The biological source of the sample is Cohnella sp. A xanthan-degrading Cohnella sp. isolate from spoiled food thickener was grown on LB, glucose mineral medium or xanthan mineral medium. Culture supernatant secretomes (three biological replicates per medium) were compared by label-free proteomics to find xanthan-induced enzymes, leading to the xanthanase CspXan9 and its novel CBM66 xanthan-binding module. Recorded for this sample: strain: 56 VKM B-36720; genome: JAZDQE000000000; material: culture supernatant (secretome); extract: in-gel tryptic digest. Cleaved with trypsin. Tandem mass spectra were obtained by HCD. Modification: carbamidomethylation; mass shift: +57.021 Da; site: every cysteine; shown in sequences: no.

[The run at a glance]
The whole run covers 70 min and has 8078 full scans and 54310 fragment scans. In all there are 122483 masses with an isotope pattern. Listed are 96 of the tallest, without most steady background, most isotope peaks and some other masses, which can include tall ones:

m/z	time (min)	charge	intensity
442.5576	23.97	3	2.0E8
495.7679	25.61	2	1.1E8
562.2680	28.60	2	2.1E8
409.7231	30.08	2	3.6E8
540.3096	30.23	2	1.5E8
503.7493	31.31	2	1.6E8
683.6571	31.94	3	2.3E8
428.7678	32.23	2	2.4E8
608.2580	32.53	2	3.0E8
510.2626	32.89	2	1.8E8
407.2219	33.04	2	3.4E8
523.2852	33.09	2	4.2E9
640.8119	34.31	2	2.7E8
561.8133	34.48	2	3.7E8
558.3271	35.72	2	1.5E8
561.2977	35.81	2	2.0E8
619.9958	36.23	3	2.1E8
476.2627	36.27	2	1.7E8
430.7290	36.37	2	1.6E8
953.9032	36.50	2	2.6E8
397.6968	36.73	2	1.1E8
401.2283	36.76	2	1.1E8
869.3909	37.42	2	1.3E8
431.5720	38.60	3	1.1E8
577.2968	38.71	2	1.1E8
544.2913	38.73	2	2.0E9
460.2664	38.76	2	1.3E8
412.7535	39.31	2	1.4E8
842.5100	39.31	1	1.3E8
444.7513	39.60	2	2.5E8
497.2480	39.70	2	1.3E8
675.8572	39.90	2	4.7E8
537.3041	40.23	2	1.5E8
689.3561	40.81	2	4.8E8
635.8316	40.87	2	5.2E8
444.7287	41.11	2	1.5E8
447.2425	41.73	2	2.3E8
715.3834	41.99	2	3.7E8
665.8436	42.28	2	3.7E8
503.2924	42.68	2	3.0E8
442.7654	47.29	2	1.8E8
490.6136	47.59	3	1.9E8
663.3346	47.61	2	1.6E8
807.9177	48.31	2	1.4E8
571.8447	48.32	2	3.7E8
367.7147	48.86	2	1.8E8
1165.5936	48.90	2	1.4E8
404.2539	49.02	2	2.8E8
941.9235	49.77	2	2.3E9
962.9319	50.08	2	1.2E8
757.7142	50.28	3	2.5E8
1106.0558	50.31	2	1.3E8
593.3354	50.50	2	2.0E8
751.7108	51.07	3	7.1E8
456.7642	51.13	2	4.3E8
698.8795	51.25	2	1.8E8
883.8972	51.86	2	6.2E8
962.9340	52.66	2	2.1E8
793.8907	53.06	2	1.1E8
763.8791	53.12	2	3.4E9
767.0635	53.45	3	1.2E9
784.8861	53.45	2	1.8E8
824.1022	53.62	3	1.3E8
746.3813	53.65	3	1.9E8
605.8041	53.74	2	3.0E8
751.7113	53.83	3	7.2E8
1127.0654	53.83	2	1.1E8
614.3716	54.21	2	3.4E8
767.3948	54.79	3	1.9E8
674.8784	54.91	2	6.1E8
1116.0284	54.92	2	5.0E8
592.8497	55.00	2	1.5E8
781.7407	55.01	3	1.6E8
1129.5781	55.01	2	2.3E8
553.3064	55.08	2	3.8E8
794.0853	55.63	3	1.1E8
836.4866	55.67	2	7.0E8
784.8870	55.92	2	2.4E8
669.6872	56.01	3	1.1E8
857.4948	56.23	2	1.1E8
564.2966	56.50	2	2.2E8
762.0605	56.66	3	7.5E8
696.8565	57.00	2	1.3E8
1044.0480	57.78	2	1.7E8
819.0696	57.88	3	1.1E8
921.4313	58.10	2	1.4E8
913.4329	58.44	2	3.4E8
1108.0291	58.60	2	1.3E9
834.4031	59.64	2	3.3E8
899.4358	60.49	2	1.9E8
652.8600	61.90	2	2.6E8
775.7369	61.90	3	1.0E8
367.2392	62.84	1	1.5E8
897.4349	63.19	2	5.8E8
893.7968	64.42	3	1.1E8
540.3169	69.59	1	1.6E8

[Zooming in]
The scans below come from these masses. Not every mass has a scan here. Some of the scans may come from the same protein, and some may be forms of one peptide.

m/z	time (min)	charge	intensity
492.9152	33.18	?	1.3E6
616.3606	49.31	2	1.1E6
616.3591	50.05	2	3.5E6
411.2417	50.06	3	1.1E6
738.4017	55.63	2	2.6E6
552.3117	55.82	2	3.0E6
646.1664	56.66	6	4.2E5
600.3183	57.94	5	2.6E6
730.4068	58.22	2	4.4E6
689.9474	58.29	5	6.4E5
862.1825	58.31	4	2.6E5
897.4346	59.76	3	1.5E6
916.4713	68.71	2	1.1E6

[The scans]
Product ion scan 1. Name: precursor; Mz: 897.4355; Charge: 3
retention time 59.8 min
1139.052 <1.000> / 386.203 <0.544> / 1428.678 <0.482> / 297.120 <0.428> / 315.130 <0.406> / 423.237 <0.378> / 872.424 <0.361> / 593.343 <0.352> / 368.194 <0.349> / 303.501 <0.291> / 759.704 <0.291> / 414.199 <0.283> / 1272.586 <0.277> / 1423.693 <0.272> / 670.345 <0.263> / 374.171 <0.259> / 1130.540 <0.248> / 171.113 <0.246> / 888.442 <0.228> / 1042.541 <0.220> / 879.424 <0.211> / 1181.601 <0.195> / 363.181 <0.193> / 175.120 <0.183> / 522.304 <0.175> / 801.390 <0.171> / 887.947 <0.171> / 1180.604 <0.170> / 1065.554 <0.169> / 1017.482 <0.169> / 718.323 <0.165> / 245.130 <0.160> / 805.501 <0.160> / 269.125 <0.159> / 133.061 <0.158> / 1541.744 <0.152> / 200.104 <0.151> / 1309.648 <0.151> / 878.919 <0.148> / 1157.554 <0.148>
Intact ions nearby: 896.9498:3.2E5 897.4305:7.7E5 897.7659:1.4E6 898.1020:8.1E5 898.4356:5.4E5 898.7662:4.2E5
Peptide call: EAGGVPFEFNTIGVDDGIAMGHIGMR
Match probability: 99%
What each peak is: 171.113 internal IG, 175.120 y(1), 245.130 internal PF, 297.120 b(4)-H2O, 315.130 b(4), 363.181 y(3), 374.171 internal PFE, 386.203 a(5), 414.199 b(5), 670.345 y(6), 801.390 y(7), 872.424 y(8), 878.919 y(17) 2+, 879.424 y(17) 2+ 13C, 1042.541 y(10), 1130.540 y(21)-NH3 2+, 1139.052 y(21) 2+, 1157.554 y(11), 1272.586 y(12), 1428.678 y(14), 1541.744 y(15)

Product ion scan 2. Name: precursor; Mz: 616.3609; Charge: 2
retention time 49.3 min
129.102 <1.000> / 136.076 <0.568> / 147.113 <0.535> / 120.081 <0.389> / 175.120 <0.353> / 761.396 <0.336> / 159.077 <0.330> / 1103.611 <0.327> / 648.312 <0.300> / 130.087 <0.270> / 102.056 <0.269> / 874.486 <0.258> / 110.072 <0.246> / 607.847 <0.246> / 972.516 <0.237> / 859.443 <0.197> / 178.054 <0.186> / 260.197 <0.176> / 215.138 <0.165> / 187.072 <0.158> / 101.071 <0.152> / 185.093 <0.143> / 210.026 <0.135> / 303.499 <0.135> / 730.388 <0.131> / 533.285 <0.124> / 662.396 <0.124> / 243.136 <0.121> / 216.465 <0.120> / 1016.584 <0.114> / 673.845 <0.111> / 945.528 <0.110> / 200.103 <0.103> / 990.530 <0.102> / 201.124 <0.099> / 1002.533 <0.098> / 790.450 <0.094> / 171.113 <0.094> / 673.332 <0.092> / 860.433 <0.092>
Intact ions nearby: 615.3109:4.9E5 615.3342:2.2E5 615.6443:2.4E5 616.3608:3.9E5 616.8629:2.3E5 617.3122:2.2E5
Peptide call: KSAAQLMELIK
Match probability: 99%
What each peak is: 101.071 imm. Q, 102.056 imm. E, 129.102 y(1)-H2O, 130.087 y(1)-NH3, 147.113 y(1), 260.197 y(2), 607.847 precursor-NH3 2+, 730.388 b(7), 859.443 b(8), 945.528 y(8), 972.516 b(9), 1016.584 y(9), 1103.611 y(10)

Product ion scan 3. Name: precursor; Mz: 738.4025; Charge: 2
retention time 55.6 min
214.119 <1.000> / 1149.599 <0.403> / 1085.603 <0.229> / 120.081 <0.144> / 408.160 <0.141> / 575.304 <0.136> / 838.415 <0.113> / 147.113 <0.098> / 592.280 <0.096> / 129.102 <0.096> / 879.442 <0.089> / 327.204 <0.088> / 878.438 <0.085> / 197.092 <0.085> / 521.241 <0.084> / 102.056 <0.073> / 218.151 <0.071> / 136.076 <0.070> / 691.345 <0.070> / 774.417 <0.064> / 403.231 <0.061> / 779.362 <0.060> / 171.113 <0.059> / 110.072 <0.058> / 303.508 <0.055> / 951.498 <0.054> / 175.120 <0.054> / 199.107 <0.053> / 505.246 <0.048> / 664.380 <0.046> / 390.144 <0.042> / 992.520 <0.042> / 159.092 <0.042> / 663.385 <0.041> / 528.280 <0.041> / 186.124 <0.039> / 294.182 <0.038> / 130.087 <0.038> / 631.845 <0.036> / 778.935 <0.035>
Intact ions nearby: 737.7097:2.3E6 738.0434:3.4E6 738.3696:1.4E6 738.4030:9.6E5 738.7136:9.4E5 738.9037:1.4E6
Peptide call: VNIPTIFVSGGPM(ox)K
Match probability: 50%
Other contenders: VNIPTLFVSGGPM(ox)K [50%]
What each peak is (first sequence): 120.081 imm. F, 129.102 y(1)-H2O, 130.087 y(1)-NH3, 147.113 y(1), 171.113 internal PT-CO, 186.124 a(2), 197.092 b(2)-NH3, 199.107 internal PT, 214.119 b(2), 327.204 b(3), 505.246 y(5), 528.280 y(6)-CH4SO, 575.304 y(11) 2+, 592.280 y(6), 631.845 y(12) 2+, 691.345 y(7), 774.417 y(8)-CH4SO, 838.415 y(8), 951.498 y(9), 1085.603 b(11), 1149.599 y(11)

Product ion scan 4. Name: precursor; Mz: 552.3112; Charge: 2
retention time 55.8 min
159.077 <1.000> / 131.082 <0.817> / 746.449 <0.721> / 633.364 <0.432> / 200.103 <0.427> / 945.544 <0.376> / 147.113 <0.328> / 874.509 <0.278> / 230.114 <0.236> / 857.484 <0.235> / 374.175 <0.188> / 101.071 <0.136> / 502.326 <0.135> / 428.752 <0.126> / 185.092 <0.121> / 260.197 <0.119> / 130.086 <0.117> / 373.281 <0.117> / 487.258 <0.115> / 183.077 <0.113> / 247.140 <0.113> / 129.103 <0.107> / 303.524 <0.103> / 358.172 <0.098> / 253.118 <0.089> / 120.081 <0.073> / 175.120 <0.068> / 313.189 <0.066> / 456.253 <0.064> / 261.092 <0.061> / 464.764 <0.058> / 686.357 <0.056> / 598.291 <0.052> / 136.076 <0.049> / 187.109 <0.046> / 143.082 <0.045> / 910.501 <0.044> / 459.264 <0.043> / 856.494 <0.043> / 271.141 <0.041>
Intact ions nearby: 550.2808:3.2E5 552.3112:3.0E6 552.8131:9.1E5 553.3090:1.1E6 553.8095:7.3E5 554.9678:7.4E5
Compared with scan 2, the neutral mass is about 128.10 Da lighter. The peaks in common include that scan's y(1), y(2) and y(8).
Peptide call: SAAQLMELIK
Match probability: 99%
What each peak is: 101.071 imm. Q, 129.103 y(1)-H2O, 130.086 y(1)-NH3, 131.082 a(2), 143.082 internal AA, 147.113 y(1), 159.077 b(2), 200.103 internal AQ, 230.114 b(3), 260.197 y(2), 261.092 internal ME, 271.141 internal AAQ, 313.189 internal AQL, 358.172 b(4), 373.281 y(3), 374.175 internal LME, 428.752 y(7)-H2O 2+, 464.764 y(8)-NH3 2+, 487.258 internal LMEL, 502.326 y(4), 633.364 y(5), 746.449 y(6), 856.494 y(7)-H2O, 857.484 y(7)-NH3, 874.509 y(7), 945.544 y(8)

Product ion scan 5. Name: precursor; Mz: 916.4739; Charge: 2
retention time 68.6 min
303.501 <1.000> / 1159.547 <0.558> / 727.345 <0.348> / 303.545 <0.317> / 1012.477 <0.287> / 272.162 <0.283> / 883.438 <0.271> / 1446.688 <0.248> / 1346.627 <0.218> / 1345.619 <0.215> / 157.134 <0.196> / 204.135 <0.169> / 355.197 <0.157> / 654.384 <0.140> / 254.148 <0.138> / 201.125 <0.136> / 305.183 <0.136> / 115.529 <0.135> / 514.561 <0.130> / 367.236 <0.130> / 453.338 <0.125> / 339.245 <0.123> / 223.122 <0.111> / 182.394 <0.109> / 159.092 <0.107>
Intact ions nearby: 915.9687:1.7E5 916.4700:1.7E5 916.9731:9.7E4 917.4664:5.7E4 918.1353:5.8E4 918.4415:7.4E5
Peptide call: AISLTSVFEGVGAYMTGK with an M+1 precursor
Match probability: 99%
What each peak is: 157.134 a(2), 201.125 internal IS, 204.135 y(2), 254.148 b(3)-H2O, 272.162 b(3), 305.183 y(3), 367.236 b(4)-H2O, 654.384 b(7)-H2O, 727.345 y(7), 883.438 y(9), 1012.477 y(10), 1159.547 y(11), 1446.688 y(14)

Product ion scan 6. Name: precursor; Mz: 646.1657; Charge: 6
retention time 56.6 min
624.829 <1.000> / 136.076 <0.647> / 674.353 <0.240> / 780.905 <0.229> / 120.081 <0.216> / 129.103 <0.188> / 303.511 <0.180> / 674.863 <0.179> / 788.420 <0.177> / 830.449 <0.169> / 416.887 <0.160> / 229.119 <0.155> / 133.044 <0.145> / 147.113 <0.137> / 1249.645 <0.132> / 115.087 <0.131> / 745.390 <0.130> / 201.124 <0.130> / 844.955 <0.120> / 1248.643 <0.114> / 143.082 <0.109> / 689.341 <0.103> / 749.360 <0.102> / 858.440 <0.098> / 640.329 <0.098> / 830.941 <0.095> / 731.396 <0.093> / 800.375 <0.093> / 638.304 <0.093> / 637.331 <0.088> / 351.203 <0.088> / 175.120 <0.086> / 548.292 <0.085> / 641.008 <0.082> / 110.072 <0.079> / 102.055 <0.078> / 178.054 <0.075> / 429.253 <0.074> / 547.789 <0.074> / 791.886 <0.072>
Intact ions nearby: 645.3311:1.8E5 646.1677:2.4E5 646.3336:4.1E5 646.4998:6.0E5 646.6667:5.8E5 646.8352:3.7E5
Peptide call: AAGVKEEDFGKPFIAVCNSYIDIVPGHVHLQEFGK
Match probability: 45%
Other contenders: AAGVKEEDFGKPFIAVCNSYLDIVPGHVHLQEFGK [45%]
What each peak is (first sequence): 102.055 imm. E, 110.072 imm. H, 115.087 a(2), 120.081 imm. F, 129.103 y(1)-H2O, 133.044 imm. C(cam), 136.076 imm. Y, 143.082 b(2), 147.113 y(1), 201.124 internal ID-CO, 229.119 internal ID, 351.203 y(3), 416.887 y(11) 3+, 547.789 y(9) 2+, 548.292 y(9) 2+ 13C, 624.829 y(11) 2+, 674.353 y(12) 2+, 745.390 b(14) 2+, 780.905 b(15) 2+, 788.420 y(14) 2+, 800.375 b(8), 830.449 b(16) 2+, 844.955 y(15) 2+, 858.440 y(7), 1248.643 y(11), 1249.645 y(11) 13C

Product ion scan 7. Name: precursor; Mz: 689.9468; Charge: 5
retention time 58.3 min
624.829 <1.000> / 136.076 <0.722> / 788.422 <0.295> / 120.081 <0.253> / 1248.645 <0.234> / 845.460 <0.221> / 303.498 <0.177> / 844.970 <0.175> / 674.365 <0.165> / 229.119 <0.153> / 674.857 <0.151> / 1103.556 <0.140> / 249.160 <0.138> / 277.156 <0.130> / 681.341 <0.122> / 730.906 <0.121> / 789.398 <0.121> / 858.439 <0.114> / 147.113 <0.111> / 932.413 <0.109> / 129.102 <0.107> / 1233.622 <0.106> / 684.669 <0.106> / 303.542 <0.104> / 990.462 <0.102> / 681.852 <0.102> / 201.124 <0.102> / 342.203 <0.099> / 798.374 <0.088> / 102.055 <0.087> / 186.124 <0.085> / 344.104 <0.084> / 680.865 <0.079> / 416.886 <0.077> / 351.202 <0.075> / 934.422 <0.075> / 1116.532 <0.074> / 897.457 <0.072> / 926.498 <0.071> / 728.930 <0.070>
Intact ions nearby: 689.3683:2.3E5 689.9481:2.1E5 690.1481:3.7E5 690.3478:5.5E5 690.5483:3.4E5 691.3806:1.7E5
Peptide call: EEDFGKPFIAVCNSYIDIVPGHVHLQEFGK
Match probability: 45%
Other contenders: EEDFGKPFIAVCNSYLDIVPGHVHLQEFGK [45%]
What each peak is (first sequence): 102.055 a(1), 120.081 imm. F, 129.102 y(1)-H2O, 136.076 imm. Y, 147.113 y(1), 186.124 y(2)-H2O, 201.124 internal ID-CO, 229.119 internal ID, 249.160 internal YI-CO, 277.156 internal YI, 342.203 internal IDI, 351.202 y(3), 416.886 y(11) 3+, 624.829 y(11) 2+, 674.365 y(12) 2+, 730.906 y(13) 2+, 788.422 y(14) 2+, 844.970 y(15) 2+, 858.439 y(7), 926.498 y(16) 2+, 932.413 b(8)-H2O, 1116.532 b(10)-H2O, 1233.622 b(11), 1248.645 y(11)

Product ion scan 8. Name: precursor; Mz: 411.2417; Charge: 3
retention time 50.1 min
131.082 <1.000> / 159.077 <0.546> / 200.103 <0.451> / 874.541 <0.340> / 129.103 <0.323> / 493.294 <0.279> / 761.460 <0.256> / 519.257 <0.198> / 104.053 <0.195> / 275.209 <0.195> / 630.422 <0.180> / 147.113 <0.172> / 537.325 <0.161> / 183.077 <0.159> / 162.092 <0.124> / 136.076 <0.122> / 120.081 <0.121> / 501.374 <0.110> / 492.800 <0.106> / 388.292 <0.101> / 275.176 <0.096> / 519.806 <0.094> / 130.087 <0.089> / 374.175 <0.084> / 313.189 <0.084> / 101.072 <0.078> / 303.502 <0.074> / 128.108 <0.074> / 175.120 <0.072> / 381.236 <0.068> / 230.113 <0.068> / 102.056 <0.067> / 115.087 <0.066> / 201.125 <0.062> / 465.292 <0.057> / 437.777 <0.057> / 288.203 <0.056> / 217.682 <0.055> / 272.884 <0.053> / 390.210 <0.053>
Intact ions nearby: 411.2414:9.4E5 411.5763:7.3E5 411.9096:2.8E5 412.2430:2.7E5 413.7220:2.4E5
Relative to scan 4, the neutral mass is about 128.10 Da heavier. The peaks in common include scan 4's b(2), b(3) and y(1). Shifted by that mass: that scan's y(2) to 388.292 (y(3) here), y(3) to 501.374 (y(4) here), y(4) to 630.422 (y(5) here), y(5) to 761.460 (y(6) here), y(6) to 874.541 (y(7) here).
Peptide call: SAAQLMELIKK
Match probability: 99%
What each peak is: 101.072 imm. Q, 102.056 imm. E, 104.053 imm. M, 129.103 y(1)-H2O, 130.087 y(1)-NH3, 131.082 a(2), 147.113 y(1), 159.077 b(2), 200.103 internal AQ, 230.113 b(3), 275.209 y(2), 313.189 internal AQL, 374.175 internal LME, 381.236 y(6) 2+, 388.292 y(3), 437.777 y(7) 2+, 492.800 y(8)-H2O 2+, 493.294 y(8)-NH3 2+, 501.374 y(4), 537.325 y(9) 2+, 630.422 y(5), 761.460 y(6), 874.541 y(7)

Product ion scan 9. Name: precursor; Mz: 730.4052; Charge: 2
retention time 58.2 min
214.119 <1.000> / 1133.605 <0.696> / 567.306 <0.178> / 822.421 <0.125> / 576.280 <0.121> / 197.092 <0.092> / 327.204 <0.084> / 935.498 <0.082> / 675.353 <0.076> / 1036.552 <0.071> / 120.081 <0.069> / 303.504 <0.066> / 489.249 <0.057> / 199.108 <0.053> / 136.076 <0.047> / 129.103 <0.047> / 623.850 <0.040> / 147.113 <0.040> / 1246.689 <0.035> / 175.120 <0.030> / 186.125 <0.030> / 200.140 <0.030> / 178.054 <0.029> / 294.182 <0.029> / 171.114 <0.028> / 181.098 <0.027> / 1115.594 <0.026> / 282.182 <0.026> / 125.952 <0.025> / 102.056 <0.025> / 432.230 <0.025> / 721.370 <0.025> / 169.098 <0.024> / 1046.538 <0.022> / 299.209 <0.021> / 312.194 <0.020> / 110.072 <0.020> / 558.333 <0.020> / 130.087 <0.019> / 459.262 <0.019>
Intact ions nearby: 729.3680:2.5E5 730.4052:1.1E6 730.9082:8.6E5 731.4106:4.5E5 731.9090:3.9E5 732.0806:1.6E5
Peptide call: VNIPTIFVSGGPMK
Match probability: 50%
Other contenders: VNIPTLFVSGGPMK [50%]
What each peak is (first sequence): 120.081 imm. F, 129.103 y(1)-H2O, 130.087 y(1)-NH3, 147.113 y(1), 171.114 internal PT-CO, 181.098 internal PT-H2O, 186.125 a(2), 197.092 b(2)-NH3, 199.108 internal PT, 214.119 b(2), 294.182 internal IPT-H2O, 299.209 a(3), 312.194 internal IPT, 327.204 b(3), 432.230 y(4), 459.262 internal PTIF, 489.249 y(5), 558.333 internal PTIFV, 567.306 y(11) 2+, 576.280 y(6), 623.850 y(12) 2+, 675.353 y(7), 822.421 y(8), 935.498 y(9), 1036.552 y(10), 1115.594 y(11)-H2O, 1133.605 y(11), 1246.689 y(12)

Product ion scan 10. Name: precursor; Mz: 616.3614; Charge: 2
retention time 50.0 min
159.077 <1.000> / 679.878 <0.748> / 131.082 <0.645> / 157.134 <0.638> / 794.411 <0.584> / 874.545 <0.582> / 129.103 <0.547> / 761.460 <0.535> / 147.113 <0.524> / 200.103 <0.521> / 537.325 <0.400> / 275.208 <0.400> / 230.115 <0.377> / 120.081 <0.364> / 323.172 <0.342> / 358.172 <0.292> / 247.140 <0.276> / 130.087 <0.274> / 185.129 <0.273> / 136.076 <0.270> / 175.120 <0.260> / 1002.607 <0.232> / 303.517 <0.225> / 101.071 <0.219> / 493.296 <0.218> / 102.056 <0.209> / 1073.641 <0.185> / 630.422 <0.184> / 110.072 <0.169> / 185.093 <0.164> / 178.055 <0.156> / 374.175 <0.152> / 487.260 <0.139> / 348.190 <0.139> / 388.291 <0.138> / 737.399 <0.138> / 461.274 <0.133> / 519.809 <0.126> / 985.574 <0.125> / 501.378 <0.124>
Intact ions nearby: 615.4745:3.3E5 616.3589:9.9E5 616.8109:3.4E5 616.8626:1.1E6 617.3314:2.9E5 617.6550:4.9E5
Same neutral mass as scan 8, at another charge and at about the same time. Recurring here: scan 8's y(1), y(2), y(3), y(4), y(5), y(6), y(7) and y(9) 2+.
Peptide call: SAAQLMELIKK
Match probability: 99%
What each peak is: 101.071 imm. Q, 102.056 imm. E, 129.103 y(1)-H2O, 130.087 y(1)-NH3, 131.082 a(2), 147.113 y(1), 159.077 b(2), 200.103 internal AQ, 230.115 b(3), 275.208 y(2), 358.172 b(4), 374.175 internal LME, 388.291 y(3), 487.260 internal LMEL, 493.296 y(8)-NH3 2+, 501.378 y(4), 537.325 y(9) 2+, 630.422 y(5), 761.460 y(6), 874.545 y(7), 985.574 y(8)-NH3, 1002.607 y(8), 1073.641 y(9)

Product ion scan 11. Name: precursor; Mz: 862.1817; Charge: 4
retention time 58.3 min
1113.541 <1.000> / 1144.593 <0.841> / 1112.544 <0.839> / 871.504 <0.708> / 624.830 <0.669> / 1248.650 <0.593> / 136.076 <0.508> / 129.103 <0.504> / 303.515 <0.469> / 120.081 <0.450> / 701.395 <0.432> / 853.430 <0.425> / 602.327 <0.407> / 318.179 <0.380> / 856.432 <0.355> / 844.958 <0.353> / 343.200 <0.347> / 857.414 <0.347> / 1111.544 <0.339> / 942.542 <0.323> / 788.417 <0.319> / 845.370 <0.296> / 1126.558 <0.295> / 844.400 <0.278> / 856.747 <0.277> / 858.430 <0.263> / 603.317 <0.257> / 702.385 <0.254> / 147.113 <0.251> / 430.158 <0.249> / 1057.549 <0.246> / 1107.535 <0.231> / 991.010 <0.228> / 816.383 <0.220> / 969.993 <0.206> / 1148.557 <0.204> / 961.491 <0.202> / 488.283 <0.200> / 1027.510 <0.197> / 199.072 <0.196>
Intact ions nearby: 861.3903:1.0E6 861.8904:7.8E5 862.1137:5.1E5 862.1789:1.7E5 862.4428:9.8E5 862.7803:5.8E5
Peptide call: EEDFGKPFIAVCNSYIDIVPGHVHLQEFGK
Match probability: 30%
Other contenders: EEDFGKPFIAVCNSYLDIVPGHVHLQEFGK [30%]; anything else [40%]
What each peak is (first sequence): 120.081 imm. F, 129.103 y(1)-H2O, 136.076 imm. Y, 147.113 y(1), 624.830 y(11) 2+, 788.417 y(14) 2+, 844.958 y(15) 2+, 961.491 y(17)-NH3 2+, 969.993 y(17) 2+, 1248.650 y(11)

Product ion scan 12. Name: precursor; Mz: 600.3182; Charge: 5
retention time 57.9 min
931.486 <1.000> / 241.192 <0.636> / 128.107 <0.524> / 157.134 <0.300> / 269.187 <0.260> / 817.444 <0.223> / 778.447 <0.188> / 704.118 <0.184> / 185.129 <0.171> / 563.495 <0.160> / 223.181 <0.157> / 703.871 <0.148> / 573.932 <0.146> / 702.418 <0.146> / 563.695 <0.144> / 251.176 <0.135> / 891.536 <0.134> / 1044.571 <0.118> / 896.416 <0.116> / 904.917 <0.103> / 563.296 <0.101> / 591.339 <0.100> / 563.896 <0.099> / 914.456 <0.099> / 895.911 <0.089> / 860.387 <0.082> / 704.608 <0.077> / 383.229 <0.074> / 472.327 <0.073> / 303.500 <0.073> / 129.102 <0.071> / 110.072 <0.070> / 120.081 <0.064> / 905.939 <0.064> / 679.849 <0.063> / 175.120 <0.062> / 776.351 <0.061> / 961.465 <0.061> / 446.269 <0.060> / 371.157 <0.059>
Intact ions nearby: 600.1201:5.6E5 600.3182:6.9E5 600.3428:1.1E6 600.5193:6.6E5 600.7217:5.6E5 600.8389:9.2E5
Peptide call: LAPASDHHIEDLHNAGGVSAIINELFKK with an M+1 precursor
Match probability: 45%
Other contenders: LAPASDHHIEDLHN(deam)AGGVSAIINELFKK [10%]; anything else [45%]
What each peak is (first sequence): 110.072 imm. H, 120.081 imm. F, 129.102 y(1)-H2O, 157.134 a(2), 185.129 b(2), 446.269 y(7) 2+, 563.296 y(26) 5+, 563.495 y(26) 5+ 13C, 563.695 y(26) 5+ 13C2, 563.896 y(26) 5+ 13C3, 778.447 y(6), 891.536 y(7), 961.465 b(19) 2+

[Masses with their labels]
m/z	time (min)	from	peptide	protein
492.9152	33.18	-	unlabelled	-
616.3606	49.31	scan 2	KSAAQLMELIK	ilvD
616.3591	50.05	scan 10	SAAQLMELIKK	ilvD
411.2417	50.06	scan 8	SAAQLMELIKK	ilvD
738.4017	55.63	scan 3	VNIPTIFVSGGPM(ox)K (I or L uncertain)	ilvD
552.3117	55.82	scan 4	SAAQLMELIK	ilvD
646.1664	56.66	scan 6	AAGVKEEDFGKPFIAVCNSYIDIVPGHVHLQEFGK (I or L uncertain)	ilvD
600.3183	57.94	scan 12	LAPASDHHIEDLHNAGGVSAIINELFKK with an M+1 precursor (only a guess)	ilvD, if the peptide is right
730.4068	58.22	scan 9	VNIPTIFVSGGPMK (I or L uncertain)	ilvD
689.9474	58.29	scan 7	EEDFGKPFIAVCNSYIDIVPGHVHLQEFGK (I or L uncertain)	ilvD
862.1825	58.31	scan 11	EEDFGKPFIAVCNSYIDIVPGHVHLQEFGK (only a guess)	ilvD, if the peptide is right
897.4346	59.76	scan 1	EAGGVPFEFNTIGVDDGIAMGHIGMR	ilvD
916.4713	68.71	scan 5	AISLTSVFEGVGAYMTGK with an M+1 precursor	ilvD

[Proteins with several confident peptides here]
- Scans 1, 2, 3, 4, 5, 6, 7, 8, 9 and 10: 8 peptides of Dihydroxy-acid dehydratase (ilvD, A0ABT6TIQ8, Cohnella hashimotonis). These scans cover residues 21-55, 63-88, 133-146, 155-172 and 231-242 of its 556 residues. Scans 11 and 12 may belong here too.